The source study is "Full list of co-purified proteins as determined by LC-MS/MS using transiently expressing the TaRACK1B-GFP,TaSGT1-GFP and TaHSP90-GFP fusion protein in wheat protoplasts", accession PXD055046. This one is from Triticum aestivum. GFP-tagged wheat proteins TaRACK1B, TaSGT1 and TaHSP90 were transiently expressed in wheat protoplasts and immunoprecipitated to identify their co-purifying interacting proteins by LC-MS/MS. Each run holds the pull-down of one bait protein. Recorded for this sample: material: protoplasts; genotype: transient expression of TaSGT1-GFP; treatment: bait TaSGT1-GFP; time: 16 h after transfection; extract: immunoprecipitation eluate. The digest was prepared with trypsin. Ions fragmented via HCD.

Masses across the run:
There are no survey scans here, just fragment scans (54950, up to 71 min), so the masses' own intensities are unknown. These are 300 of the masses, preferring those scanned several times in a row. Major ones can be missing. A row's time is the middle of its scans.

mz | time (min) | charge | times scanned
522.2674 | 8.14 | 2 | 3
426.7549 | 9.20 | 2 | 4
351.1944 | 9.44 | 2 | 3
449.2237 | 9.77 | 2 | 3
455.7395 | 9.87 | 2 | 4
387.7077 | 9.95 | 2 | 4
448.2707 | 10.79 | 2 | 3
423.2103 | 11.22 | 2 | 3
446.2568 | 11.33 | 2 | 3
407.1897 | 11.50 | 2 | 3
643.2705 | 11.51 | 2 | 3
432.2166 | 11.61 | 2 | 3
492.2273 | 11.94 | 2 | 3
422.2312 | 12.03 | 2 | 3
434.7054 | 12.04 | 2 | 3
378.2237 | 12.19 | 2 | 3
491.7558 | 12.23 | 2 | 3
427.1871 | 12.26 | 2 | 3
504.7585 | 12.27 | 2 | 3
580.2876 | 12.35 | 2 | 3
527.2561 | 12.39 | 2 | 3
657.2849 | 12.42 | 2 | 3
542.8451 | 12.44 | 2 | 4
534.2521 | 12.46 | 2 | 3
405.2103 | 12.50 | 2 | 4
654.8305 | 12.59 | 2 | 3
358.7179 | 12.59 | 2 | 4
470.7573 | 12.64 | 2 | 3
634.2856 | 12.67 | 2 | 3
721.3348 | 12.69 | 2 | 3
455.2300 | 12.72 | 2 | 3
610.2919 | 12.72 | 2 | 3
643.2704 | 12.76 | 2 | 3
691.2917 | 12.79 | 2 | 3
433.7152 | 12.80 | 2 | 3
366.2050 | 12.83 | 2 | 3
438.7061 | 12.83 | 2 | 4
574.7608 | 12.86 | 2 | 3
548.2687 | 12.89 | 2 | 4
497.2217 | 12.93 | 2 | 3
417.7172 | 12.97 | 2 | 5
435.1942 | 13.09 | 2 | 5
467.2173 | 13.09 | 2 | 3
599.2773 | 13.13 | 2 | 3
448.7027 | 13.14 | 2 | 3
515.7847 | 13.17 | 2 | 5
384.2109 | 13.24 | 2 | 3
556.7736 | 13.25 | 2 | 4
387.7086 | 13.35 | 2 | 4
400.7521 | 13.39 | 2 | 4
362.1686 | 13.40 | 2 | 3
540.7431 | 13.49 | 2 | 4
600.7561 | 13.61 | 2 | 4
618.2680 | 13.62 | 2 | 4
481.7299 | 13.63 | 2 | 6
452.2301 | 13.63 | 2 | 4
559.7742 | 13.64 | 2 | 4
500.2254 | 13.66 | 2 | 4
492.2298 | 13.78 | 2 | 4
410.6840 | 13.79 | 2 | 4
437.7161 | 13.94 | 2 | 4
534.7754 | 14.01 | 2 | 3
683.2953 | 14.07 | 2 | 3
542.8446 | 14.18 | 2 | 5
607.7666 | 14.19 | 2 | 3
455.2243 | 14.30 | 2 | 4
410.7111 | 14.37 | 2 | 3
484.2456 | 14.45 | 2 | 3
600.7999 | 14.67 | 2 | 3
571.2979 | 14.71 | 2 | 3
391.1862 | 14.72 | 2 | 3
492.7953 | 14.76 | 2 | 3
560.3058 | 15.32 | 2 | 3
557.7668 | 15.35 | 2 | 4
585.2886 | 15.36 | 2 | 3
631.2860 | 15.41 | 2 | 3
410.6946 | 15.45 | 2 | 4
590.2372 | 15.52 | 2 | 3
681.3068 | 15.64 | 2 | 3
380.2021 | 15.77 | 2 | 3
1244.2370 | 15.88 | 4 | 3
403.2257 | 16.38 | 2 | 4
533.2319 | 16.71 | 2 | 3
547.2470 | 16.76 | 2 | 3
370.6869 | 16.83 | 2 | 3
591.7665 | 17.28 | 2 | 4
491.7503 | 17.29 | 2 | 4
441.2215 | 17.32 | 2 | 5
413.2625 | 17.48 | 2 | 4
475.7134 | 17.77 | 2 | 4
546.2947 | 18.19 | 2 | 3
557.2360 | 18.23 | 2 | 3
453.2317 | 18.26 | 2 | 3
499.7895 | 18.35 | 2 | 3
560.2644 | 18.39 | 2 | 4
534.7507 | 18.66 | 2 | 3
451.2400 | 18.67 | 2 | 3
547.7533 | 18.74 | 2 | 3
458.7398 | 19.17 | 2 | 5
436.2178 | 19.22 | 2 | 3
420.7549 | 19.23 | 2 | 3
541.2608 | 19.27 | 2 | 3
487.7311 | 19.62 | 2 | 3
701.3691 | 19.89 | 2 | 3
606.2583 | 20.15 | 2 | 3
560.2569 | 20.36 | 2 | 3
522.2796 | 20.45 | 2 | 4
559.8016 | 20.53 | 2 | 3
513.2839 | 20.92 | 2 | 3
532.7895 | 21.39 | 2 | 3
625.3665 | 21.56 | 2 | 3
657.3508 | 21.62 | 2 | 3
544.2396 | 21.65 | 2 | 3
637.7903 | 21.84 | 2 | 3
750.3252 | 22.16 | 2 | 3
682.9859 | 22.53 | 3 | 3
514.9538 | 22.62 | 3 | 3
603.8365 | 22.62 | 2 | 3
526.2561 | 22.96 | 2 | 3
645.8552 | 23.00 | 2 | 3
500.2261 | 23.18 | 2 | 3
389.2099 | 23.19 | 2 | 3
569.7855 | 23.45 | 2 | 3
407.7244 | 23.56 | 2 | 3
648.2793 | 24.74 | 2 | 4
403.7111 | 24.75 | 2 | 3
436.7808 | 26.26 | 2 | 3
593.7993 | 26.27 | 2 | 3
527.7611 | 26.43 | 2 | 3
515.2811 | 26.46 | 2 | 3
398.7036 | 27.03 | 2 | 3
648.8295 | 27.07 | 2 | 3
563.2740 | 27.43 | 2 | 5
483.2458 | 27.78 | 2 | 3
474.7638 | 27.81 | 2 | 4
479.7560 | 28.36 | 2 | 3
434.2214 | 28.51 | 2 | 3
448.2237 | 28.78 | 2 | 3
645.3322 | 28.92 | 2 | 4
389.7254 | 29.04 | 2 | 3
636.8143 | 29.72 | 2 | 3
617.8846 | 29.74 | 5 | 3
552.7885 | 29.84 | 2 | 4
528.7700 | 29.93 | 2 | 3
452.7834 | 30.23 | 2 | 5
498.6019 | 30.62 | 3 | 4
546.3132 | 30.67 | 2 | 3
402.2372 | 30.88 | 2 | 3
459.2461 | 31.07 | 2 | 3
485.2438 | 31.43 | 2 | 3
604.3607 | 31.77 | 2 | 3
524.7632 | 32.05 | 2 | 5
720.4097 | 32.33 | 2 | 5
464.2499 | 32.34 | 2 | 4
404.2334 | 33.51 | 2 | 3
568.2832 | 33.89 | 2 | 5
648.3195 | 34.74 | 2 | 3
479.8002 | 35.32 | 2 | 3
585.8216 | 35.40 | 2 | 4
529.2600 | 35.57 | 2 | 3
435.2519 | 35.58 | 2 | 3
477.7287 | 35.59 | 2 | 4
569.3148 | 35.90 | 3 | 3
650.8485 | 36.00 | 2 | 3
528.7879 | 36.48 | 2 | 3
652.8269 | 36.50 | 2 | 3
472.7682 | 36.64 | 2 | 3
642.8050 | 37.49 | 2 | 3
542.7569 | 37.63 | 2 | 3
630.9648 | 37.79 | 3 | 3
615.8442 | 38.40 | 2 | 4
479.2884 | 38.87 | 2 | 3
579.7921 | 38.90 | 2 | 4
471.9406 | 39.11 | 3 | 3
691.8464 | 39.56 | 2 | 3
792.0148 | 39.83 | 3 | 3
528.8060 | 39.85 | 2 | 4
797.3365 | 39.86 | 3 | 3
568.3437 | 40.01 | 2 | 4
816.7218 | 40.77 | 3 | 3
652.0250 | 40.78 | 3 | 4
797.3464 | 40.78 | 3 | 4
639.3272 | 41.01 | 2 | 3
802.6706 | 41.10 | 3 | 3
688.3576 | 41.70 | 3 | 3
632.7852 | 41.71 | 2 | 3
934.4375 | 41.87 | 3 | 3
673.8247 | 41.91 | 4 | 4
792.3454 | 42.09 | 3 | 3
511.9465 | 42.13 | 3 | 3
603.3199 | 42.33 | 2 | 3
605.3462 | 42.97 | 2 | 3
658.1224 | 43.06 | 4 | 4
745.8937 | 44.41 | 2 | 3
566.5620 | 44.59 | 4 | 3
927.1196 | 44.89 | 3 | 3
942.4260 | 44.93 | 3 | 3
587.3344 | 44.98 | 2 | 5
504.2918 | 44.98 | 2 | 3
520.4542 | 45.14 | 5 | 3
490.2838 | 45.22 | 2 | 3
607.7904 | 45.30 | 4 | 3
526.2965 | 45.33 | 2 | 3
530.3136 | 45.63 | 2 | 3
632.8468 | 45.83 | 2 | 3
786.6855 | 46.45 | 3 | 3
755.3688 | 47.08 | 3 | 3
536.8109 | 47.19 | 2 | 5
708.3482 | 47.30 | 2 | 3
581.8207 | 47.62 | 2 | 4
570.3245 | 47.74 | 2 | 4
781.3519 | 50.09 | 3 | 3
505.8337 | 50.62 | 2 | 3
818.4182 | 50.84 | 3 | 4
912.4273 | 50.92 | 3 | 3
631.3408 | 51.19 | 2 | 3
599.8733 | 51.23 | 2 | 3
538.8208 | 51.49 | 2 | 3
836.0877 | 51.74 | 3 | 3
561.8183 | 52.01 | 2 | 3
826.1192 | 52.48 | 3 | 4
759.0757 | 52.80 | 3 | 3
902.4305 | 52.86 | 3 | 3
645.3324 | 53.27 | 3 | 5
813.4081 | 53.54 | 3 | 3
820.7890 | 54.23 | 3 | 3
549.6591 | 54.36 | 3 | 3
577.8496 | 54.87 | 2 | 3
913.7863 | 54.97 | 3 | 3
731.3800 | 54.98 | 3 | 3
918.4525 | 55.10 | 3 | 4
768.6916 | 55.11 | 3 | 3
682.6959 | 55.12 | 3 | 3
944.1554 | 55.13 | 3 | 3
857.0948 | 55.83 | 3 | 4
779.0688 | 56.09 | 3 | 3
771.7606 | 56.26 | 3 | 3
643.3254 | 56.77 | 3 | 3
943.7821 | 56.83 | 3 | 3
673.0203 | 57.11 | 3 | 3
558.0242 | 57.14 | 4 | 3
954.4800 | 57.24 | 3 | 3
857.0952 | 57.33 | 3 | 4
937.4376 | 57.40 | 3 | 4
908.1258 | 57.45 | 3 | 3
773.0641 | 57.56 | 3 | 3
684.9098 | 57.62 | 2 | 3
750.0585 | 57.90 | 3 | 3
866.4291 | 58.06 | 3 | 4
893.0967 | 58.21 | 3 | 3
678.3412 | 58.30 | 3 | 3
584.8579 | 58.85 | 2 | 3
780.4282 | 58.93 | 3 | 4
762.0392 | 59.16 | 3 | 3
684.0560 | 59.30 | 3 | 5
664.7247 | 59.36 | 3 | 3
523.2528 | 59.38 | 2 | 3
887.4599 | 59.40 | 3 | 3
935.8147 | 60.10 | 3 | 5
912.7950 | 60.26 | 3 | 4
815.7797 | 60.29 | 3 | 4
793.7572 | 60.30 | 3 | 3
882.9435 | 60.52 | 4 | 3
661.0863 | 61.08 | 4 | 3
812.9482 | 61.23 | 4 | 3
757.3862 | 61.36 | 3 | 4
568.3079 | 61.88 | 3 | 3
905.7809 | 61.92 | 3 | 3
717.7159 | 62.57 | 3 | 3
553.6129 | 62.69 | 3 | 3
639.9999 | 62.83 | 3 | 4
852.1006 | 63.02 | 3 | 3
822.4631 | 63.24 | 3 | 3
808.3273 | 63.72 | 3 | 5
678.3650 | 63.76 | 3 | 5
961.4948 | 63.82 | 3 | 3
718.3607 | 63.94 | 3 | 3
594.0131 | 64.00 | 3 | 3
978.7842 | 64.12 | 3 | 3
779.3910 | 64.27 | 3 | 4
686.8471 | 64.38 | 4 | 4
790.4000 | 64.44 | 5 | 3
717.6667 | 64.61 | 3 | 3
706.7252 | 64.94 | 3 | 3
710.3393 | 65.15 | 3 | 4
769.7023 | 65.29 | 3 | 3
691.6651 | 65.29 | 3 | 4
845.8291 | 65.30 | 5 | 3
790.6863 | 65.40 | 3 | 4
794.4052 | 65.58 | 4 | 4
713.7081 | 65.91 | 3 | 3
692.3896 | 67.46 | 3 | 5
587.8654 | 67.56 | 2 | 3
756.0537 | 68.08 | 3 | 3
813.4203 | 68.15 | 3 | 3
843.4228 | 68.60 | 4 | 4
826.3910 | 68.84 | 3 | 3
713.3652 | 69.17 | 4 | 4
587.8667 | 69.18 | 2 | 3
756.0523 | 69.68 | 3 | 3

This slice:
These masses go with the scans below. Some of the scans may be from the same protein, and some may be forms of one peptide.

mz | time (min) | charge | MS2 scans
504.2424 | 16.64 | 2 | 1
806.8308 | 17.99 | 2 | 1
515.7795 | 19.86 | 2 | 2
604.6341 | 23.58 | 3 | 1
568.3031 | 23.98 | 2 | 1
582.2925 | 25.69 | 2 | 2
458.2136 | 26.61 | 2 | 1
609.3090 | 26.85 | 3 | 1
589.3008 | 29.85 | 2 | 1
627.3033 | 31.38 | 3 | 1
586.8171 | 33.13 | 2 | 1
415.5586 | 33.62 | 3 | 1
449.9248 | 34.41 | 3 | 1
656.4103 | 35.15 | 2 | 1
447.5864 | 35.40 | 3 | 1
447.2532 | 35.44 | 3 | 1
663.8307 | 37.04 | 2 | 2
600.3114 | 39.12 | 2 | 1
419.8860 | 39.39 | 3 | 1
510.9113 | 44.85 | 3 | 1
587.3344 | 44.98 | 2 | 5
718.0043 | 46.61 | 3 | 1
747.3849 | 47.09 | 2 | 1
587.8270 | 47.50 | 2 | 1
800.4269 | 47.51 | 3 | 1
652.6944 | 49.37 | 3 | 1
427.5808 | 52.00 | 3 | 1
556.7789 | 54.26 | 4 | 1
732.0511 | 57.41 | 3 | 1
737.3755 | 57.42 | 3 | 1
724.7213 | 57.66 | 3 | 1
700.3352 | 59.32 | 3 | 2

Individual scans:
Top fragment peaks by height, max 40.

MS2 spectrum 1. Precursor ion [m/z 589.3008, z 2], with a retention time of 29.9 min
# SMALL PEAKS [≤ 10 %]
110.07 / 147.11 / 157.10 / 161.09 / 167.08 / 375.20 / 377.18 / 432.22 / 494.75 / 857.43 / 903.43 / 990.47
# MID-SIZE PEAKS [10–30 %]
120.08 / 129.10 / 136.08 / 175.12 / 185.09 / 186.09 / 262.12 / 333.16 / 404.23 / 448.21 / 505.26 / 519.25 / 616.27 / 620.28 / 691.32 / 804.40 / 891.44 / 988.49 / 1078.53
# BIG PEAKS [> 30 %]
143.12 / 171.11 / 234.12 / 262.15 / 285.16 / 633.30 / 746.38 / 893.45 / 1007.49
Sequence: VANFINAADSR
Certainty: 99%
From: a variant or close relative of cysteine desulfurase (CFC21_057173, A0A9R1KBY5)
What each peak is: imm. F at 120.08, a2+ at 143.12, b2+ at 171.11, y1+ at 175.12, int. AN at 186.09, int. NF-CO at 234.12, int. NF at 262.12, y2+ at 262.15, b3+ at 285.16, int. ANF at 333.16, int. NFI at 375.20, y3+ at 377.18, a4+ at 404.23, b4+ at 432.22, y4+ at 448.21, y5+ at 519.25, y6-NH3+ at 616.27, y6+ at 633.30, y7+ at 746.38, y8+ at 893.45, y9-NH3+ at 990.47, y9+ at 1007.49, y10+ at 1078.53
Likely also present: TSPSLADAAMGR (2+), giving y5+ at 505.26, y6+ at 620.28, y7+ at 691.32, y8+ at 804.40, y9+ at 891.44, y10+ at 988.49

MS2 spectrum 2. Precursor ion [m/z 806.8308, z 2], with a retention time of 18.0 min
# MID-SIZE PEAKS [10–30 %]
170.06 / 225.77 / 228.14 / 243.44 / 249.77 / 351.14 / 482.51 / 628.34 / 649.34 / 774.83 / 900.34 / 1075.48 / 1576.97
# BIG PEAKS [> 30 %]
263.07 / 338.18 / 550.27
Sequence: M(ox)DSTSSSHDVPDYR
Certainty: 90%
From: Glutamyl-tRNA(Gln) amidotransferase subunit A, chloroplastic/mitochondrial (GATA, A0A9R1EL86)
What each peak is: b2+ at 263.07, y2+ at 338.18, y4+ at 550.27, y5+ at 649.34, precursor-CH4SO++ at 774.83, y9+ at 1075.48

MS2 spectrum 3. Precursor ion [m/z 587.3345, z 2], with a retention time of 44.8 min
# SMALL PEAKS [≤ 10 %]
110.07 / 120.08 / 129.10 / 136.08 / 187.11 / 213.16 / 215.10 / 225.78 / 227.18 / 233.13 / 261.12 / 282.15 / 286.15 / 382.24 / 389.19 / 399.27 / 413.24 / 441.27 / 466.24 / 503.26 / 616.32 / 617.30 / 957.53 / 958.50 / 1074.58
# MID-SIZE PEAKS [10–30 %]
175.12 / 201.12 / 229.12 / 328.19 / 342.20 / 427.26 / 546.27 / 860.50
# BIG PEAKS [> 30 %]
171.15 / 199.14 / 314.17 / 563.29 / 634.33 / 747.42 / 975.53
Sequence: VVDLLAPYQR
Certainty: 99%
From: ATP synthase subunit beta (LOC123182954, A0A3B5Y5K9)
What each peak is: imm. Y at 136.08, a2+ at 171.15, y1+ at 175.12, int. VD-CO at 187.11, b2+ at 199.14, int. DL-CO at 201.12, int. VD at 215.10, int. LL at 227.18, int. DL at 229.12, int. PY-CO at 233.13, int. PY at 261.12, y2-NH3+ at 286.15, b3+ at 314.17, int. VDL at 328.19, int. DLL at 342.20, int. DLLA at 413.24, b4+ at 427.26, int. VDLL at 441.27, y3+ at 466.24, y4-NH3+ at 546.27, y4+ at 563.29, y5-NH3+ at 617.30, y5+ at 634.33, y6+ at 747.42, y7+ at 860.50, y8-H2O+ at 957.53, y8-NH3+ at 958.50, y8+ at 975.53

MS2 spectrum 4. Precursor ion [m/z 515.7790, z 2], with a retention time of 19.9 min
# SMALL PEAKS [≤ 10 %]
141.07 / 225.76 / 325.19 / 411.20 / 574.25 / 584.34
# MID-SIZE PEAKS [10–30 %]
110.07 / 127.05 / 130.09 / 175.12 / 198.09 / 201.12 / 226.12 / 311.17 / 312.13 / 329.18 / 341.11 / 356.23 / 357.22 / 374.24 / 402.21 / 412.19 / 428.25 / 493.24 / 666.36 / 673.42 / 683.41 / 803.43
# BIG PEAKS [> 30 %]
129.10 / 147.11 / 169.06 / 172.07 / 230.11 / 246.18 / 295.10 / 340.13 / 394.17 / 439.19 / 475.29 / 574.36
Sequence: EGGNVVTQVK
Certainty: 99%
From: Large ribosomal subunit protein uL3c (CFC21_087215, A0A9R1LA86)
What each peak is: y1-H2O+ at 129.10, y1-NH3+ at 130.09, y1+ at 147.11, b2-H2O+ at 169.06, int. GN at 172.07, int. VT at 201.12, int. TQ at 230.11, y2+ at 246.18, int. VTQ-H2O at 311.17, int. VTQ at 329.18, b4-H2O+ at 340.13, b4-NH3+ at 341.11, y3-H2O+ at 356.23, y3-NH3+ at 357.22, y3+ at 374.24, int. VVTQ at 428.25, b5-H2O+ at 439.19, y4+ at 475.29, y5+ at 574.36, y6+ at 673.42

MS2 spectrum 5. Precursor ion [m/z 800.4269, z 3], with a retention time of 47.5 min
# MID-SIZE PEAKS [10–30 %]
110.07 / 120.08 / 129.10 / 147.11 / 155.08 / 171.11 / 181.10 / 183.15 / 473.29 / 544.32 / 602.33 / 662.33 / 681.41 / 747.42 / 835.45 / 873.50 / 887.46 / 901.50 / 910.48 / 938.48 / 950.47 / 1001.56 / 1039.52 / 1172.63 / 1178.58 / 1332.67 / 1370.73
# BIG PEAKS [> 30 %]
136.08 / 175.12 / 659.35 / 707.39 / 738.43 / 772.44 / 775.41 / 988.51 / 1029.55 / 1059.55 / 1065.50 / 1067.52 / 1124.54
Sequence: GRIPSAVGYQPTLATDLGGLQER
Certainty: 99%
From: ATP synthase subunit beta (LOC123182954, A0A3B5Y5K9)
What each peak is: imm. Y at 136.08, int. AV at 171.11, y1+ at 175.12, y5+ at 602.33, y6+ at 659.35, b7+ at 681.41, b8+ at 738.43, y7+ at 772.44, a9+ at 873.50, y8+ at 887.46, b9+ at 901.50, y9+ at 988.51, a10+ at 1001.56, b10+ at 1029.55, y10+ at 1059.55, y11+ at 1172.63, y13+ at 1370.73

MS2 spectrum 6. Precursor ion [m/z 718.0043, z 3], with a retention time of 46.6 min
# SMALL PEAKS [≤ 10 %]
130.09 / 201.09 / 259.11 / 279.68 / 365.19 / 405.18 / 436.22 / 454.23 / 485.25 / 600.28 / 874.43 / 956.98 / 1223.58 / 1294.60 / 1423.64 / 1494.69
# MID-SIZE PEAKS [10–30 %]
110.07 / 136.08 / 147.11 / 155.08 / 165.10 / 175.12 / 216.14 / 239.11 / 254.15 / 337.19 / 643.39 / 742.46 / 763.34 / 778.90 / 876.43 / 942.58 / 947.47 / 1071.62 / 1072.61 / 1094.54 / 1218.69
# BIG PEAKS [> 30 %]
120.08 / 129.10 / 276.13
Sequence: FQEPGVAEAEFALYDNSHK
Certainty: 99%
From: soluble epoxide hydrolase (LOC123069562, A0A9R1JTK1)
What each peak is: imm. H at 110.07, imm. F at 120.08, y1-H2O+ at 129.10, y1-NH3+ at 130.09, imm. Y at 136.08, y1+ at 147.11, int. PG at 155.08, int. AE at 201.09, int. PGV at 254.15, b2-NH3+ at 259.11, b2+ at 276.13, b3+ at 405.18, int. PGVAE at 454.23, y4+ at 485.25, y5+ at 600.28, y6+ at 763.34, y16++ at 874.43, y7+ at 876.43, y8+ at 947.47, y9+ at 1094.54, y10+ at 1223.58, y11+ at 1294.60, y12+ at 1423.64, y13+ at 1494.69

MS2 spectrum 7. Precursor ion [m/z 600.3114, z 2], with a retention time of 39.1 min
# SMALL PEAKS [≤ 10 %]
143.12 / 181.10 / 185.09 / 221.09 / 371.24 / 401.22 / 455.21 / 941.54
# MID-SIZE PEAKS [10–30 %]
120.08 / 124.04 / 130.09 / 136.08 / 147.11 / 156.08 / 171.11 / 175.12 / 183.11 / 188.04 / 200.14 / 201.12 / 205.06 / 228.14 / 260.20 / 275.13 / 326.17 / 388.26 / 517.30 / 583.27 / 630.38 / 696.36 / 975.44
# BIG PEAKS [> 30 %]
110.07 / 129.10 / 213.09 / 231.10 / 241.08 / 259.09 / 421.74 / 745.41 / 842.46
Sequence: EEVPDIEQLK
Certainty: 99%
From: cysteine desulfurase (CFC21_057173, A0A9R1KBY5)
What each peak is: y1-H2O+ at 129.10, y1-NH3+ at 130.09, y1+ at 147.11, int. PD-CO at 185.09, int. PD at 213.09, a2+ at 231.10, b2-H2O+ at 241.08, b2+ at 259.09, y2+ at 260.20, int. EVP at 326.17, y3+ at 388.26, y7++ at 421.74, b4+ at 455.21, y4+ at 517.30, int. PDIEQ at 583.27, y5+ at 630.38, int. PDIEQL at 696.36, y6+ at 745.41, y7+ at 842.46

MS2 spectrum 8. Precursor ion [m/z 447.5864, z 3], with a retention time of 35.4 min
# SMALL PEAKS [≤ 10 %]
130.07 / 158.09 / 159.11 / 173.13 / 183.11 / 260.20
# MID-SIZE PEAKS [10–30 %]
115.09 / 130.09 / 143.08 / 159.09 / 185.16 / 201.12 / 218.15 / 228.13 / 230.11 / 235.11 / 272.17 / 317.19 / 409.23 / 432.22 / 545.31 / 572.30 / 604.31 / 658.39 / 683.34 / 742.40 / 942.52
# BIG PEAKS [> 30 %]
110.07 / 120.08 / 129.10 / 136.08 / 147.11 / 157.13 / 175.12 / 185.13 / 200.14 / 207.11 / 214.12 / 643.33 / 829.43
Sequence: ALVNLSVAYHPR with an M+1 precursor
Certainty: 95%
From: soluble epoxide hydrolase (LOC123069562, A0A9R1JTK1)
What each peak is: imm. H at 110.07, imm. Y at 136.08, a2+ at 157.13, y1-NH3+ at 158.09, int. LS-CO at 173.13, y1+ at 175.12, int. LS-H2O at 183.11, b2+ at 185.13, int. NL-CO at 200.14, int. LS at 201.12, int. AY-CO at 207.11, int. VN at 214.12, int. NL at 228.13, int. AY at 235.11, y2+ at 272.17, y3+ at 409.23, y4+ at 572.30, y5+ at 643.33, y6+ at 742.40, y7+ at 829.43, y8+ at 942.52

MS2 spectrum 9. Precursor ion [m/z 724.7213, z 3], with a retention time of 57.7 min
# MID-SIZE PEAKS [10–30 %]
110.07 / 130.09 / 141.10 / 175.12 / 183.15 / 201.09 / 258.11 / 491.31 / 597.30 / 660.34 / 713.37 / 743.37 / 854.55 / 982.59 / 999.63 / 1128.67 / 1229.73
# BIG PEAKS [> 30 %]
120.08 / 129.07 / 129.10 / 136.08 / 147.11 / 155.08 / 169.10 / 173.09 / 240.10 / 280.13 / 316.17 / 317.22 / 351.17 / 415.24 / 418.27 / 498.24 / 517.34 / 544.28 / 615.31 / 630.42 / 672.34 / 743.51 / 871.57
Sequence: EAPAFVEQATEQQILVTGIK
Certainty: 99%
From: ATP synthase subunit beta (LOC123182954, A0A3B5Y5K9)
What each peak is: imm. F at 120.08, y1-H2O+ at 129.10, y1-NH3+ at 130.09, int. AP-CO at 141.10, y1+ at 147.11, int. AP at 169.10, a2+ at 173.09, b2+ at 201.09, int. EQ-H2O at 240.10, int. EQ at 258.11, b3-H2O+ at 280.13, int. PAF at 316.17, y3+ at 317.22, b4-H2O+ at 351.17, int. PAFV at 415.24, y4+ at 418.27, y9-H2O++ at 491.31, b5-H2O+ at 498.24, y5+ at 517.34, int. PAFVE at 544.28, b6-H2O+ at 597.30, b6+ at 615.31, y6+ at 630.42, int. PAFVEQ at 672.34, y7+ at 743.51, y8+ at 871.57, y9-NH3+ at 982.59, y9+ at 999.63, y10+ at 1128.67

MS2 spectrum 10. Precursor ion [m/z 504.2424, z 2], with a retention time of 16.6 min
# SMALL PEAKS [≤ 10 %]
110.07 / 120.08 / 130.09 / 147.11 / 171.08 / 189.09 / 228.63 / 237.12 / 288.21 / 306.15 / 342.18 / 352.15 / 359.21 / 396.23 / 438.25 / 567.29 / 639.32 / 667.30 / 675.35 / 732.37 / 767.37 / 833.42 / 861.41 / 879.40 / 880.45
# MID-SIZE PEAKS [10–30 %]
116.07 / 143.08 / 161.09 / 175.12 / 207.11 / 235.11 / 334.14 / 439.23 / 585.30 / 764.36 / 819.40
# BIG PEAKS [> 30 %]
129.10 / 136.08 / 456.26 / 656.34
Sequence: STYAEPPSR
Certainty: 99%
From: cysteine desulfurase (CFC21_057173, A0A9R1KBY5)
What each peak is: imm. Y at 136.08, a2+ at 161.09, b2-H2O+ at 171.08, y1+ at 175.12, b2+ at 189.09, int. YA-CO at 207.11, y4++ at 228.63, int. YA at 235.11, b3-H2O+ at 334.14, y3-NH3+ at 342.18, b3+ at 352.15, y3+ at 359.21, y4-H2O+ at 438.25, y4-NH3+ at 439.23, y4+ at 456.26, y5-H2O+ at 567.29, y5+ at 585.30, y6-NH3+ at 639.32, y6+ at 656.34, y7+ at 819.40

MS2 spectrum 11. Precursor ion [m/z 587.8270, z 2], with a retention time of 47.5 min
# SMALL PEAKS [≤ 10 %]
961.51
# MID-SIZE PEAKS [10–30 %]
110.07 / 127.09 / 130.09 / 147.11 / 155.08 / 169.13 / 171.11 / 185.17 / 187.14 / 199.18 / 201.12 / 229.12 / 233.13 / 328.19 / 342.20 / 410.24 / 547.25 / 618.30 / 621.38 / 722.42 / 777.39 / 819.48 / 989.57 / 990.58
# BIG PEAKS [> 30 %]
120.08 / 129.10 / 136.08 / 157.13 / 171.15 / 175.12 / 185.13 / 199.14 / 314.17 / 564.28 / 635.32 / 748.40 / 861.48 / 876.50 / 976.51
Relative to scan 3, this peptide measures about 0.98 Da heavier. The peaks in common include that scan's b2+, b3+ and y1+. Moved by the same mass: scan 3's y4+ to 564.28, y5+ to 635.32, y6+ to 748.40, y7+ to 861.48, y8+ to 976.51.
Sequence: VVDLLAPYQ(deam)R
Certainty: 95%
From: ATP synthase subunit beta (LOC123182954, A0A3B5Y5K9)
What each peak is: imm. Y at 136.08, int. LA-CO at 157.13, a2+ at 171.15, y1+ at 175.12, int. LA at 185.13, b2+ at 199.14, int. DL-CO at 201.12, int. DL at 229.12, b3+ at 314.17, int. VDL at 328.19, int. DLL at 342.20, y4-NH3+ at 547.25, y4+ at 564.28, y5+ at 635.32, y6+ at 748.40, y7+ at 861.48, y8+ at 976.51

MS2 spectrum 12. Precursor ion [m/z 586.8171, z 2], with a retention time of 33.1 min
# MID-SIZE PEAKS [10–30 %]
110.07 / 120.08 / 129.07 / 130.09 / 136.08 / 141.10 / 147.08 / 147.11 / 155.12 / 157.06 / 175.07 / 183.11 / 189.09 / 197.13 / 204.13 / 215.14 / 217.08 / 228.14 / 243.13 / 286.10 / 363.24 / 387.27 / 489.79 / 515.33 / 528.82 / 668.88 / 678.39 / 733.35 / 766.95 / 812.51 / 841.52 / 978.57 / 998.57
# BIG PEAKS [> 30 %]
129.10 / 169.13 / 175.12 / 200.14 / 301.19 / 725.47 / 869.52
Sequence: SSEGSPLQVIR
Certainty: 99%
From: soluble epoxide hydrolase (LOC123069562, A0A9R1JTK1)
What each peak is: a2+ at 147.08, b2-H2O+ at 157.06, b2+ at 175.07, y1+ at 175.12, b3-H2O+ at 286.10, y6++ at 363.24, y3+ at 387.27, y4+ at 515.33, y6+ at 725.47, y7+ at 812.51, y8+ at 869.52, y9+ at 998.57

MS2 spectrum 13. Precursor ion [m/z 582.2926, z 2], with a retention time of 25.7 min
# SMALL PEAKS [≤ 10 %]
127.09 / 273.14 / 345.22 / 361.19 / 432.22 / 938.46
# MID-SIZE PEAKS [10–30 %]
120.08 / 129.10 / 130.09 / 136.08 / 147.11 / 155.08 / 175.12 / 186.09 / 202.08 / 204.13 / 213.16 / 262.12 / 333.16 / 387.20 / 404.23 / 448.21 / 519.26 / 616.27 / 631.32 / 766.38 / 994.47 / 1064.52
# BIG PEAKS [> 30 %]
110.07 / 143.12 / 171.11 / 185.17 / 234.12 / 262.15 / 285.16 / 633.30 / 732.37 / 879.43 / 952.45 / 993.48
Sequence: VANFVNAADSR
Certainty: 99%
From: cysteine desulfurase (CFC21_057173, A0A9R1KBY5)
What each peak is: imm. F at 120.08, a2+ at 143.12, b2+ at 171.11, y1+ at 175.12, int. AN at 186.09, int. NF-CO at 234.12, int. NF at 262.12, y2+ at 262.15, b3+ at 285.16, int. ANF at 333.16, int. NFV at 361.19, a4+ at 404.23, b4+ at 432.22, y4+ at 448.21, y5+ at 519.26, y6-NH3+ at 616.27, y6+ at 633.30, y7+ at 732.37, y8+ at 879.43, y9+ at 993.48, y10+ at 1064.52

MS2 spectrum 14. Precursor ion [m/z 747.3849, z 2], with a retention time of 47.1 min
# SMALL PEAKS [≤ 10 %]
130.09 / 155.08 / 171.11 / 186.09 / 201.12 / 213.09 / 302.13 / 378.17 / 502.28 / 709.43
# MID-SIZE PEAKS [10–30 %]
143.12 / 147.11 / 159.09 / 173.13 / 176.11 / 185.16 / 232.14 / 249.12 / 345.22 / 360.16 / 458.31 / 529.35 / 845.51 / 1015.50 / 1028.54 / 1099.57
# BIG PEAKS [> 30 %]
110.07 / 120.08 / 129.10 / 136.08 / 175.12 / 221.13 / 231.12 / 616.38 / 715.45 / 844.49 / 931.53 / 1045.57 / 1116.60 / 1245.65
Sequence: FTQ(deam)ANSEVSALLGR
Certainty: 99%
From: ATP synthase subunit beta (LOC123182954, A0A3B5Y5K9)
What each peak is: imm. F at 120.08, int. LG-CO at 143.12, int. LG at 171.11, y1+ at 175.12, int. AN at 186.09, a2+ at 221.13, b2-H2O+ at 231.12, y2+ at 232.14, b2+ at 249.12, int. TQ(deam)A at 302.13, y3+ at 345.22, b3-H2O+ at 360.16, b3+ at 378.17, y4+ at 458.31, y5+ at 529.35, y6+ at 616.38, y7+ at 715.45, y8+ at 844.49, y9+ at 931.53, y10-NH3+ at 1028.54, y10+ at 1045.57, y11-NH3+ at 1099.57, y11+ at 1116.60, y12+ at 1245.65

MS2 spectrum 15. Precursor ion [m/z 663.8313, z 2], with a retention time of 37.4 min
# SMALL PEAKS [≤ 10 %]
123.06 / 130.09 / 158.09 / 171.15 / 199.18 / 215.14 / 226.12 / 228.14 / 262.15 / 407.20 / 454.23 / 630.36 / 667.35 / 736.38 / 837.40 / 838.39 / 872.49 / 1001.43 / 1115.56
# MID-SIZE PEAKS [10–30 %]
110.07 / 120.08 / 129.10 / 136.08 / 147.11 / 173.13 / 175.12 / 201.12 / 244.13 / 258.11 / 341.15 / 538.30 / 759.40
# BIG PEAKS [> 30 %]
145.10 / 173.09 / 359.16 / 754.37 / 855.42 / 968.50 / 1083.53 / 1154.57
Sequence: TAADITSEYLSR
Certainty: 99%
From: Glutamyl-tRNA(Gln) amidotransferase subunit A, chloroplastic/mitochondrial (GATA, A0A9R1EL86)
What each peak is: imm. Y at 136.08, a2+ at 145.10, y1-NH3+ at 158.09, b2+ at 173.09, int. LS-CO at 173.13, y1+ at 175.12, int. LS at 201.12, int. IT at 215.14, b3-H2O+ at 226.12, b3+ at 244.13, int. AAD at 258.11, y2+ at 262.15, b4-H2O+ at 341.15, b4+ at 359.16, b5-H2O+ at 454.23, y4+ at 538.30, y5+ at 667.35, y6+ at 754.37, y7-NH3+ at 838.39, y7+ at 855.42, y8+ at 968.50, y9+ at 1083.53, y10+ at 1154.57

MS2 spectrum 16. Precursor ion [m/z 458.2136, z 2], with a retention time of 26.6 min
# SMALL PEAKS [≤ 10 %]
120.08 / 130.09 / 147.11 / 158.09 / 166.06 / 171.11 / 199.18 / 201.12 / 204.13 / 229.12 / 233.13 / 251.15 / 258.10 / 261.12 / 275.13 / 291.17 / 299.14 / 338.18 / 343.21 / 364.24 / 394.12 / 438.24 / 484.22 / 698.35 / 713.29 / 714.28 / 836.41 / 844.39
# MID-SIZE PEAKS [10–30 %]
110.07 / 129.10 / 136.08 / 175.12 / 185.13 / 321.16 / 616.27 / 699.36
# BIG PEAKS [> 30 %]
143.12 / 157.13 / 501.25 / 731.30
Sequence: ALDDYYR
Certainty: 99%
From: cysteine desulfurase (CFC21_057173, A0A9R1KBY5)
What each peak is: imm. Y at 136.08, a2+ at 157.13, y1-NH3+ at 158.09, y1+ at 175.12, b2+ at 185.13, int. LD-CO at 201.12, int. LD at 229.12, y2-NH3+ at 321.16, y2+ at 338.18, int. DDY at 394.12, y3-NH3+ at 484.22, y3+ at 501.25, y4+ at 616.27, y5-H2O+ at 713.29, y5-NH3+ at 714.28, y5+ at 731.30, y6+ at 844.39

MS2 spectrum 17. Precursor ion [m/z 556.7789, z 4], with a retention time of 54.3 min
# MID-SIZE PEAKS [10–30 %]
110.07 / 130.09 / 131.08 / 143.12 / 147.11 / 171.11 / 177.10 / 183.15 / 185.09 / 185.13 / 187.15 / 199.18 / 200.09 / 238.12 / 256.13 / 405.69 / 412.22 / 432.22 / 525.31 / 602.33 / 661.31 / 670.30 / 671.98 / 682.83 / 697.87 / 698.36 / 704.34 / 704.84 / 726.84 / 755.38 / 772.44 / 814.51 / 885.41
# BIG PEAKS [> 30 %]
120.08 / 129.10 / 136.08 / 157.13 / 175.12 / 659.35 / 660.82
Sequence: IPSAVGYQPTLATDLGGLQER with a calcium ion in place of two protons (+37.947 Da); the site is not settled
Certainty: 40%
From: ATP synthase subunit beta (LOC123182954, A0A3B5Y5K9), if the peptide is right
What each peak is: imm. Y at 136.08, y1+ at 175.12, a2+ at 183.15, int. PSA-H2O at 238.12, int. PSA at 256.13, int. PSAVG at 412.22, y3+ at 432.22, b6+ at 525.31, y5+ at 602.33, y6+ at 659.35, y13++ at 704.84, y7+ at 772.44

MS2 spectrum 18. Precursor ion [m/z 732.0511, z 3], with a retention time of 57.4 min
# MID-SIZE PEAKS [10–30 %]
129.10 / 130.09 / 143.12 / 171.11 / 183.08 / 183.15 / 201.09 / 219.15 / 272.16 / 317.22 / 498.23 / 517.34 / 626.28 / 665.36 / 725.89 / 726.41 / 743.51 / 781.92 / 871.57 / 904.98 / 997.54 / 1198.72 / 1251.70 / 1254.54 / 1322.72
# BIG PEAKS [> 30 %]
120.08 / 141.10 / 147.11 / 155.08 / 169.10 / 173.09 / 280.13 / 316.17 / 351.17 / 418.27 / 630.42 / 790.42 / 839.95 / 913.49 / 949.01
Compared with scan 9, the neutral mass is about 21.99 Da heavier. Recurring here: that scan's b2+, y1+, y3+, y4+, y5+, y6+, y7+ and y8+.
Sequence: EAPAFVEQATEQQILVTGIK + a sodium ion in place of a proton (+21.982 Da) (site open)
Certainty: 90%
From: ATP synthase subunit beta (LOC123182954, A0A3B5Y5K9)
What each peak is: imm. F at 120.08, y1-H2O+ at 129.10, y1-NH3+ at 130.09, int. AP-CO at 141.10, int. GI-CO at 143.12, y1+ at 147.11, int. AP at 169.10, int. GI at 171.11, a2+ at 173.09, b2-H2O+ at 183.08, b2+ at 201.09, int. TGI at 272.16, b3-H2O+ at 280.13, int. PAF at 316.17, y3+ at 317.22, b4-H2O+ at 351.17, y4+ at 418.27, b5-H2O+ at 498.23, y5+ at 517.34, y6+ at 630.42, y18+++ at 665.36, y13++ at 725.89, y7+ at 743.51, y14++ at 790.42, y15++ at 839.95, y8+ at 871.57, y16-NH3++ at 904.98, y16++ at 913.49, y17++ at 949.01, y18++ at 997.54, y11+ at 1251.70

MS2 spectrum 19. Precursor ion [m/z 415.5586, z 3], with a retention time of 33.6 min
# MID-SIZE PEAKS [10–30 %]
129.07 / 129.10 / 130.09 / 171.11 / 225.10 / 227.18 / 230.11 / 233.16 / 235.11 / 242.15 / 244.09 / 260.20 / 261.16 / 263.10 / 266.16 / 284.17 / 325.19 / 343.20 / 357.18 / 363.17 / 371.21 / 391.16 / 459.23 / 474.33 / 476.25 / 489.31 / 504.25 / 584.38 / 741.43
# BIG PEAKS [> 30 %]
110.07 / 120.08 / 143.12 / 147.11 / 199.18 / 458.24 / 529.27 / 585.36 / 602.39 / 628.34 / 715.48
Sequence: LGADFLVASSHK
Certainty: 99%
From: cysteine desulfurase (CFC21_057173, A0A9R1KBY5)
What each peak is: imm. H at 110.07, imm. F at 120.08, int. GA at 129.07, y1-H2O+ at 129.10, y1-NH3+ at 130.09, a2+ at 143.12, y1+ at 147.11, b2+ at 171.11, int. SH at 225.10, int. FL-CO at 233.16, int. DF-CO at 235.11, b3+ at 242.15, int. GAD at 244.09, int. FL at 261.16, int. DF at 263.10, y2-H2O+ at 266.16, y2+ at 284.17, b4+ at 357.18, int. GADF at 391.16, y4+ at 458.24, a5+ at 476.25, b5+ at 504.25, y5+ at 529.27, y6+ at 628.34, y7+ at 741.43

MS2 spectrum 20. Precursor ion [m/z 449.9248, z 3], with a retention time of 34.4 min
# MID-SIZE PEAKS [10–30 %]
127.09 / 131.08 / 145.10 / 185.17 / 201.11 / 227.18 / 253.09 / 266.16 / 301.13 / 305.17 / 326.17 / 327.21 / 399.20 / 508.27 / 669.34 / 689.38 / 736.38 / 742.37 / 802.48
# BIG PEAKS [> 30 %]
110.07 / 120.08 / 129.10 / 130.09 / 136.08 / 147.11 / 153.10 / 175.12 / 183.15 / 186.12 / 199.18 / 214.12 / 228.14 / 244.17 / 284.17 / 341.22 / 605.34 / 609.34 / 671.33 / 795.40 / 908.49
Sequence: IINVIGEPIDHK
Certainty: 99%
From: ATP synthase subunit beta (LOC123182954, A0A3B5Y5K9)
What each peak is: imm. H at 110.07, y1-H2O+ at 129.10, y1-NH3+ at 130.09, y1+ at 147.11, a2+ at 199.18, b2+ at 227.18, y2-H2O+ at 266.16, y2+ at 284.17, y5++ at 305.17, int. PID at 326.17, int. INV at 327.21, b3+ at 341.22, y3+ at 399.20, y5+ at 609.34, y7+ at 795.40, y8+ at 908.49

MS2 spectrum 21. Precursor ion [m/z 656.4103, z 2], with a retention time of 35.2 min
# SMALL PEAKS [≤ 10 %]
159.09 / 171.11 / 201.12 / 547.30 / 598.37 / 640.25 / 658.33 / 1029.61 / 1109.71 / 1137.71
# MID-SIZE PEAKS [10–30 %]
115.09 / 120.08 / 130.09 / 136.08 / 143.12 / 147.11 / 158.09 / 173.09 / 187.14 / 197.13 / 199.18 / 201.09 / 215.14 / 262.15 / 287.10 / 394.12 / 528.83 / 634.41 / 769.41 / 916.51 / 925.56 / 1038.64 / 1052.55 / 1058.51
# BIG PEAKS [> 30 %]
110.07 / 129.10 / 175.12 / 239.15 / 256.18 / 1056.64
Sequence: VRPSTVATLLVR
Certainty: 90%
From: Plastocyanin-like domain-containing protein (LOC123076872, A0A3B6GM05)
What each peak is: int. VA-CO at 143.12, y1-NH3+ at 158.09, int. VA at 171.11, int. AT at 173.09, y1+ at 175.12, int. TL-CO at 187.14, int. TL-H2O at 197.13, int. TV at 201.12, int. TL at 215.14, b2-NH3+ at 239.15, b2+ at 256.18, y10++ at 528.83, y11-NH3++ at 598.37, b9+ at 925.56, b10+ at 1038.64, y10+ at 1056.64, a11+ at 1109.71, b11+ at 1137.71

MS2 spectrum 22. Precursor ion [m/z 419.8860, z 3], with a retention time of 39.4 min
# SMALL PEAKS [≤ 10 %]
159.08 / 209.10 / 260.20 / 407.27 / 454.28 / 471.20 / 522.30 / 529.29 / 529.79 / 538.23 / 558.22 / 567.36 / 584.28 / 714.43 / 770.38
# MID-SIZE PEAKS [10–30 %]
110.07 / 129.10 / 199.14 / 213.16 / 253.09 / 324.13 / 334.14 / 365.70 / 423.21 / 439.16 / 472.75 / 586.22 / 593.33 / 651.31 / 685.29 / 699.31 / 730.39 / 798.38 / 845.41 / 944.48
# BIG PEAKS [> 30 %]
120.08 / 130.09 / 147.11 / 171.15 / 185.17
Sequence: EEVDAFIHGLK
Certainty: 99%
From: cysteine desulfurase (CFC21_057173, A0A9R1KBY5)
What each peak is: imm. H at 110.07, imm. F at 120.08, y1-H2O+ at 129.10, y1-NH3+ at 130.09, y1+ at 147.11, y2+ at 260.20, int. DAF at 334.14, y4+ at 454.28, y5+ at 567.36, y6+ at 714.43
Likely also present: VVLVDHADFLK (3+), giving b2+ at 199.14, y3+ at 407.27, y4+ at 522.30, y5+ at 593.33, y6+ at 730.39, y7+ at 845.41, y8+ at 944.48

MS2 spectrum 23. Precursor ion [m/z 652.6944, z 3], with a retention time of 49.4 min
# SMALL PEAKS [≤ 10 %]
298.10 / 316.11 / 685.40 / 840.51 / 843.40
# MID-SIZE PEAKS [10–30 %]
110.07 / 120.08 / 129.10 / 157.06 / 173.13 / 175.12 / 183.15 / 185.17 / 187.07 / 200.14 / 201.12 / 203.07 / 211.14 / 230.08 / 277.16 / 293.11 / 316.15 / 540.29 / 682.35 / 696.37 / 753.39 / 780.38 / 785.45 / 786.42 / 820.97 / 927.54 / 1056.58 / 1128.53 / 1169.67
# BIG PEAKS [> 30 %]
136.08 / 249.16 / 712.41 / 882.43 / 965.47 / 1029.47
Sequence: SDLASLSLLESKPLNNVR
Certainty: 99%
From: Glutamyl-tRNA(Gln) amidotransferase subunit A, chloroplastic/mitochondrial (GATA, A0A9R1EL86)
What each peak is: y1+ at 175.12, b2+ at 203.07, b3+ at 316.15, y12++ at 685.40, y6+ at 712.41, y14++ at 785.45, y15++ at 820.97, y7+ at 840.51, y8+ at 927.54, y9+ at 1056.58, y10+ at 1169.67

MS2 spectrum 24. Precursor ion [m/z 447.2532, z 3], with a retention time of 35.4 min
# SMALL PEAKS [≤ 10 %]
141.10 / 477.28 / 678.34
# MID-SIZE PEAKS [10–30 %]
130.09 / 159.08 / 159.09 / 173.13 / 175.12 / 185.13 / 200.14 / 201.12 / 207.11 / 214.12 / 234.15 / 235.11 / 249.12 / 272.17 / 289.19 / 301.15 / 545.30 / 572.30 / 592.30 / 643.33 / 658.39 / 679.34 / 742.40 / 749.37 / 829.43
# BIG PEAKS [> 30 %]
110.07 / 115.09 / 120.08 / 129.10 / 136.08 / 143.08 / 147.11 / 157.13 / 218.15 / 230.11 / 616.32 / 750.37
Sequence: ALVNLSVAYHPR
Certainty: 98%
From: soluble epoxide hydrolase (LOC123069562, A0A9R1JTK1)
What each peak is: imm. H at 110.07, imm. Y at 136.08, a2+ at 157.13, y1+ at 175.12, b2+ at 185.13, y2+ at 272.17, y4+ at 572.30, y5+ at 643.33, y6+ at 742.40, y7+ at 829.43

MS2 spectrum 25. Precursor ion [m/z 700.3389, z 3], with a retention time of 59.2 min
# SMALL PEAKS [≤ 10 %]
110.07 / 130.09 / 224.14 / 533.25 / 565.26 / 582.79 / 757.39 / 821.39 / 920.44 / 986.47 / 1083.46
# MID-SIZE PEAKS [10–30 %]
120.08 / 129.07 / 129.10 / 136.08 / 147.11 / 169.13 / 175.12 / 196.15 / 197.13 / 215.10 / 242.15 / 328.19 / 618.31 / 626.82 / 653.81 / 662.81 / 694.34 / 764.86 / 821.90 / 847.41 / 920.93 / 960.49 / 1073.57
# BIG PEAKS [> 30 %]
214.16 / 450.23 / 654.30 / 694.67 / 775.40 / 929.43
Sequence: QISELGIYPAVDPLDSTSR + a potassium ion in place of a proton (+37.956 Da) (site open)
Certainty: 40%
From: ATP synthase subunit beta (LOC123182954, A0A3B5Y5K9), if the peptide is right
What each peak is: imm. Y at 136.08, y1+ at 175.12, a2+ at 214.16, b2-H2O+ at 224.14, b2+ at 242.15, y4+ at 450.23, y5+ at 565.26, precursor-H2O+++ at 694.34, precursor-NH3+++ at 694.67, y7-H2O+ at 757.39, y14++ at 764.86, y7+ at 775.40, y15++ at 821.39, y15++ M+1 at 821.90, y17-H2O++ at 920.44, y17-NH3++ at 920.93

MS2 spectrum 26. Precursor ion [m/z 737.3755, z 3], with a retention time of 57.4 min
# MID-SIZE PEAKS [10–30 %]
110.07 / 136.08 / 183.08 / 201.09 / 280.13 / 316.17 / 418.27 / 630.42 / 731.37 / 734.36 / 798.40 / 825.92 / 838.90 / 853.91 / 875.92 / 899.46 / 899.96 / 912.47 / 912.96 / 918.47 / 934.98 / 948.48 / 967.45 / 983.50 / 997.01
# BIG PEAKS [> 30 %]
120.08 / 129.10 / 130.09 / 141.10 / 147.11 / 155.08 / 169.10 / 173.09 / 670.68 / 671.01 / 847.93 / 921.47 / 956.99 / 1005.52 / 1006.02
Sequence: EAPAFVEQATEQQILVTGIK with a potassium ion in place of a proton (+37.956 Da); the site is not settled
Certainty: 40%
From: ATP synthase subunit beta (LOC123182954, A0A3B5Y5K9), if the peptide is right
What each peak is: imm. F at 120.08, y1-H2O+ at 129.10, y1-NH3+ at 130.09, int. AP-CO at 141.10, y1+ at 147.11, int. AP at 169.10, a2+ at 173.09, b2-H2O+ at 183.08, b2+ at 201.09, b3-H2O+ at 280.13, int. PAF at 316.17, y4+ at 418.27, y6+ at 630.42, y18+++ at 670.68, y18+++ M+1 at 671.01, precursor-H2O+++ at 731.37, y14++ at 798.40, y15++ at 847.93, y16-H2O++ at 912.47, y16-NH3++ at 912.96, y16++ at 921.47, y17-NH3++ at 948.48, y17++ at 956.99, y18-NH3++ at 997.01, y18++ at 1005.52, y18++ M+1 at 1006.02

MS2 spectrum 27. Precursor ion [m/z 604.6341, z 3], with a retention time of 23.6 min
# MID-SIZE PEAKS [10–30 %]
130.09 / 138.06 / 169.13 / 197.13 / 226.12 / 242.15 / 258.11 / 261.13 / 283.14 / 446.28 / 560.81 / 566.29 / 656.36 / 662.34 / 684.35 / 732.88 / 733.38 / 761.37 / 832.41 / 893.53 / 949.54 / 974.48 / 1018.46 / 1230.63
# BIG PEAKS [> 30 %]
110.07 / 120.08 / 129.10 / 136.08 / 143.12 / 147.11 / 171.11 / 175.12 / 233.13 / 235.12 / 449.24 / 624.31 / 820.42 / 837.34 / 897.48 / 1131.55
Sequence: M(ox)LSPHVLGEAHYNTAR
Certainty: 99%
From: a variant or close relative of ATP synthase subunit beta (LOC123182954, A0A3B5Y5K9)
What each peak is: imm. H at 110.07, imm. Y at 136.08, y1+ at 175.12, b2-CH4SO+ at 197.13, a2+ at 233.13, int. PH at 235.12, int. GEA at 258.11, b2+ at 261.13, y10++ at 566.29, y5+ at 624.31, y12++ at 684.35, y13++ at 732.88, y6+ at 761.37, y7+ at 832.41, y9+ at 1018.46, y10+ at 1131.55, y11+ at 1230.63
Likely also present: AVAM(ox)SATDGLTR (2+), giving b2+ at 171.11, b3+ at 242.15, y4+ at 446.28, y6+ at 662.34, y7+ at 733.38, y8+ at 820.42

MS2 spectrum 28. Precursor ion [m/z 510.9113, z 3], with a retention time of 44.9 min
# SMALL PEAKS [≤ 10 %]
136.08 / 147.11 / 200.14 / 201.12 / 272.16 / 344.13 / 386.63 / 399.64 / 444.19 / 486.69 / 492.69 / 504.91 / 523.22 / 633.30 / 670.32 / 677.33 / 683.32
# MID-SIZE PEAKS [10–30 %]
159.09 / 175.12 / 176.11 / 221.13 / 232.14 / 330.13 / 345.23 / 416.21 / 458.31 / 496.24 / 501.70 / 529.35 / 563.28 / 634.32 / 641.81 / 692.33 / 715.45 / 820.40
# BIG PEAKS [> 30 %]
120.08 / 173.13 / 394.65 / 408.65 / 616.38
Against scan 14, the neutral mass is about 36.96 Da heavier. The peaks in common include scan 14's y1+, y2+, y3+, y4+, y5+, y6+ and y7+.
Sequence: FTQANSEVSALLGR with a calcium ion in place of two protons (+37.947 Da); the site is not settled
Certainty: 90%
From: ATP synthase subunit beta (LOC123182954, A0A3B5Y5K9)
What each peak is: imm. F at 120.08, y1+ at 175.12, a2+ at 221.13, y2+ at 232.14, int. SAL at 272.16, y3+ at 345.23, y4+ at 458.31, precursor-H2O+++ at 504.91, y5+ at 529.35, y6+ at 616.38, y12-NH3++ at 633.30, y12++ at 641.81, y13-H2O++ at 683.32, y13++ at 692.33, y7+ at 715.45

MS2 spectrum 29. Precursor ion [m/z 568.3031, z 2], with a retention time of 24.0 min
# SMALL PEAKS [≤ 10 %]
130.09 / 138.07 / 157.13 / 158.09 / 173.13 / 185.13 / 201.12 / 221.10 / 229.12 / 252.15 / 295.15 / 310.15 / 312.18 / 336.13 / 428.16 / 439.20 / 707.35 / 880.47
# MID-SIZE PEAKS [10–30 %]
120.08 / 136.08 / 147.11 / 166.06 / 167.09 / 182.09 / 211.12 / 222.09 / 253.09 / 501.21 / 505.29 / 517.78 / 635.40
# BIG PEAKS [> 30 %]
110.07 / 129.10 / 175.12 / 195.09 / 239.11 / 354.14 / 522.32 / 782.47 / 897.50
Sequence: THDFLPIHR
Certainty: 99%
From: ATP synthase subunit beta (LOC123182954, A0A3B5Y5K9)
What each peak is: imm. H at 110.07, imm. F at 120.08, y1-NH3+ at 158.09, y1+ at 175.12, a2+ at 211.12, b2-H2O+ at 221.10, b2+ at 239.11, int. HD at 253.09, y2-NH3+ at 295.15, y2+ at 312.18, b3-H2O+ at 336.13, b3+ at 354.14, b4+ at 501.21, y4-NH3+ at 505.29, y8++ at 517.78, y4+ at 522.32, y5+ at 635.40, y6+ at 782.47, y7-NH3+ at 880.47, y7+ at 897.50

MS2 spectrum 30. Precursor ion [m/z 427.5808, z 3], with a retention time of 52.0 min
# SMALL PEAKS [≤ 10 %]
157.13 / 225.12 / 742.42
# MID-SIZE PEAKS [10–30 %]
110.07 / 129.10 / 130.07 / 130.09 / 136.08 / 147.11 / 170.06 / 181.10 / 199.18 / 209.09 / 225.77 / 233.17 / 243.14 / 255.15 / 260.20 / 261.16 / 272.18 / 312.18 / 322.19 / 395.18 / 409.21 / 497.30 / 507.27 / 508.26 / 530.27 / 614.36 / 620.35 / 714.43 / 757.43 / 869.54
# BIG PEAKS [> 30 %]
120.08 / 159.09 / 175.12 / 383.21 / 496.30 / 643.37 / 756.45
Sequence: QPWLIFLAHR
Certainty: 99%
What each peak is: imm. H at 110.07, imm. F at 120.08, imm. W at 159.09, y1+ at 175.12, b2-NH3+ at 209.09, int. IF-CO at 233.17, int. IF at 261.16, y2+ at 312.18, y5++ at 322.19, y3+ at 383.21, b3-NH3+ at 395.18, y4+ at 496.30, b4-H2O+ at 507.27, b4-NH3+ at 508.26, b5-H2O+ at 620.35, y5+ at 643.37, y6+ at 756.45, y7+ at 869.54

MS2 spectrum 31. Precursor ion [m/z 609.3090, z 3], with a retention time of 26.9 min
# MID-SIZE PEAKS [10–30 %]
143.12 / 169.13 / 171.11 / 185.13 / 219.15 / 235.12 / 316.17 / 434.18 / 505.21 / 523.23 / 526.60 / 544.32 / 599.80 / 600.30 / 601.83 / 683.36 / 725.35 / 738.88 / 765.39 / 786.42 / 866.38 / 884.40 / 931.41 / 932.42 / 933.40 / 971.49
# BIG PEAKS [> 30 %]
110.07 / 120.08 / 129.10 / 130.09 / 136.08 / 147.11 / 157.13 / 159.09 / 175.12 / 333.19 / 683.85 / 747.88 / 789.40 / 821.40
Sequence: M(ox)LSPHVLGVDHYNTAR
Certainty: 45%
From: ATP synthase subunit beta (LOC123182954, A0A3B5Y5K9), if the peptide is right
What each peak is: imm. H at 110.07, imm. Y at 136.08, y1+ at 175.12

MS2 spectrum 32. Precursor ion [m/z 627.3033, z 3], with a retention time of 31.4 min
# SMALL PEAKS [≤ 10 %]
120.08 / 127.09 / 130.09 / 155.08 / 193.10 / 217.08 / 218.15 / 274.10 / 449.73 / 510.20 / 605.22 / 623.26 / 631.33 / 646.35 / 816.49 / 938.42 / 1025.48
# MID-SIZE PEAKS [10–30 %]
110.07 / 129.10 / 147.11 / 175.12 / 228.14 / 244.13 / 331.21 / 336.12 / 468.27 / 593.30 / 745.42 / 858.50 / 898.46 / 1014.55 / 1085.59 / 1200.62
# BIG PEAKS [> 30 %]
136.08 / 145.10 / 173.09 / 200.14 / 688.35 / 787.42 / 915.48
Sequence: TAATDGYDAVQVGYHGVR
Certainty: 99%
From: Large ribosomal subunit protein uL3c (CFC21_087215, A0A9R1LA86)
What each peak is: imm. H at 110.07, imm. Y at 136.08, a2+ at 145.10, b2-H2O+ at 155.08, b2+ at 173.09, y1+ at 175.12, int. VQ-CO at 200.14, int. TD at 217.08, int. VQ at 228.14, b3+ at 244.13, int. TDG at 274.10, y3+ at 331.21, int. DGY at 336.12, y8-NH3++ at 449.73, y4+ at 468.27, y5+ at 631.33, y6+ at 688.35, y7+ at 787.42, y8-NH3+ at 898.46, y8+ at 915.48, y9+ at 1014.55, y10+ at 1085.59, y11+ at 1200.62

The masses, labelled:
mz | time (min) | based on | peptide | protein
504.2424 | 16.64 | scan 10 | STYAEPPSR | cysteine desulfurase (A0A9R1KBY5)
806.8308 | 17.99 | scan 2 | M(ox)DSTSSSHDVPDYR | GATA
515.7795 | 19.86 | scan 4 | EGGNVVTQVK | Large ribosomal subunit protein uL3c (A0A9R1LA86)
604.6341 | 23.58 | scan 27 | M(ox)LSPHVLGEAHYNTAR | a variant or close relative of ATP synthase subunit beta (A0A3B5Y5K9)
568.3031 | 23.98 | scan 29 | THDFLPIHR | ATP synthase subunit beta (A0A3B5Y5K9)
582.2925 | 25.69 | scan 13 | VANFVNAADSR | cysteine desulfurase (A0A9R1KBY5)
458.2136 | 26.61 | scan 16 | ALDDYYR | cysteine desulfurase (A0A9R1KBY5)
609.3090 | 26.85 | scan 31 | M(ox)LSPHVLGVDHYNTAR (only a guess) | ATP synthase subunit beta (A0A3B5Y5K9), if the peptide is right
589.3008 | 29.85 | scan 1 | VANFINAADSR | a variant or close relative of cysteine desulfurase (A0A9R1KBY5)
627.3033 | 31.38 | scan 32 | TAATDGYDAVQVGYHGVR | Large ribosomal subunit protein uL3c (A0A9R1LA86)
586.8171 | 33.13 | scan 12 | SSEGSPLQVIR | soluble epoxide hydrolase (A0A9R1JTK1)
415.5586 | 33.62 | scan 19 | LGADFLVASSHK | cysteine desulfurase (A0A9R1KBY5)
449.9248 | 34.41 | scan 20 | IINVIGEPIDHK | ATP synthase subunit beta (A0A3B5Y5K9)
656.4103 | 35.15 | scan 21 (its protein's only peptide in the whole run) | VRPSTVATLLVR | Plastocyanin-like domain-containing protein (A0A3B6GM05) (rests on one peptide)
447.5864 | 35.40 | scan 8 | ALVNLSVAYHPR with an M+1 precursor | soluble epoxide hydrolase (A0A9R1JTK1)
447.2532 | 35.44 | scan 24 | ALVNLSVAYHPR | soluble epoxide hydrolase (A0A9R1JTK1)
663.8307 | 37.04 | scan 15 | TAADITSEYLSR | GATA
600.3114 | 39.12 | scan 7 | EEVPDIEQLK | cysteine desulfurase (A0A9R1KBY5)
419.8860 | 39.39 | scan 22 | EEVDAFIHGLK | cysteine desulfurase (A0A9R1KBY5)
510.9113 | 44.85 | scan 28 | FTQANSEVSALLGR with a calcium ion in place of two protons (+37.947 Da) (unlocalised) | ATP synthase subunit beta (A0A3B5Y5K9)
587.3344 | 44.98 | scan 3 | VVDLLAPYQR | ATP synthase subunit beta (A0A3B5Y5K9)
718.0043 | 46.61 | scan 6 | FQEPGVAEAEFALYDNSHK | soluble epoxide hydrolase (A0A9R1JTK1)
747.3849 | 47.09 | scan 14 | FTQ(deam)ANSEVSALLGR | ATP synthase subunit beta (A0A3B5Y5K9)
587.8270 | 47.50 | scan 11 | VVDLLAPYQ(deam)R | ATP synthase subunit beta (A0A3B5Y5K9)
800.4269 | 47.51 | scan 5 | GRIPSAVGYQPTLATDLGGLQER | ATP synthase subunit beta (A0A3B5Y5K9)
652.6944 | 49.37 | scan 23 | SDLASLSLLESKPLNNVR | GATA
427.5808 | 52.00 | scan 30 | QPWLIFLAHR | -
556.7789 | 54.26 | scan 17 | IPSAVGYQPTLATDLGGLQER, carrying a calcium ion in place of two protons (+37.947 Da) at an undetermined site (only a guess) | ATP synthase subunit beta (A0A3B5Y5K9), if the peptide is right
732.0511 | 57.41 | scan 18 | EAPAFVEQATEQQILVTGIK plus a sodium ion in place of a proton (+21.982 Da), site not determined | ATP synthase subunit beta (A0A3B5Y5K9)
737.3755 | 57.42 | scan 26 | EAPAFVEQATEQQILVTGIK with a potassium ion in place of a proton (+37.956 Da); the site is not settled (only a guess) | ATP synthase subunit beta (A0A3B5Y5K9), if the peptide is right
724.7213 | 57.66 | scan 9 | EAPAFVEQATEQQILVTGIK | ATP synthase subunit beta (A0A3B5Y5K9)
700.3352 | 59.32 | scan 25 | QISELGIYPAVDPLDSTSR and a potassium ion in place of a proton (+37.956 Da), position not fixed by the fragments (only a guess) | ATP synthase subunit beta (A0A3B5Y5K9), if the peptide is right

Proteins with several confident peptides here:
- Scans 1, 7, 10, 13, 16, 19 and 22: 7 peptides of cysteine desulfurase (CFC21_057173, A0A9R1KBY5) or of its close relatives.
- Scans 2, 15 and 23: 3 peptides of Glutamyl-tRNA(Gln) amidotransferase subunit A, chloroplastic/mitochondrial (GATA, A0A9R1EL86). These scans cover residues 61-72 and 278-309 of its 541 residues.
- Scans 3, 5, 9, 11, 14, 18, 20, 27, 28 and 29: 7 peptides of ATP synthase subunit beta (LOC123182954, A0A3B5Y5K9) or of its close relatives. Scans 17, 25, 26 and 31 may belong here too.
- Scans 4 and 32: 2 peptides of Large ribosomal subunit protein uL3c (CFC21_087215, A0A9R1LA86). These scans cover residues 77-104 of its 264 residues.
- Scans 6, 8, 12 and 24: 3 peptides of soluble epoxide hydrolase (LOC123069562, A0A9R1JTK1). These scans cover residues 125-147 and 159-177 of its 322 residues.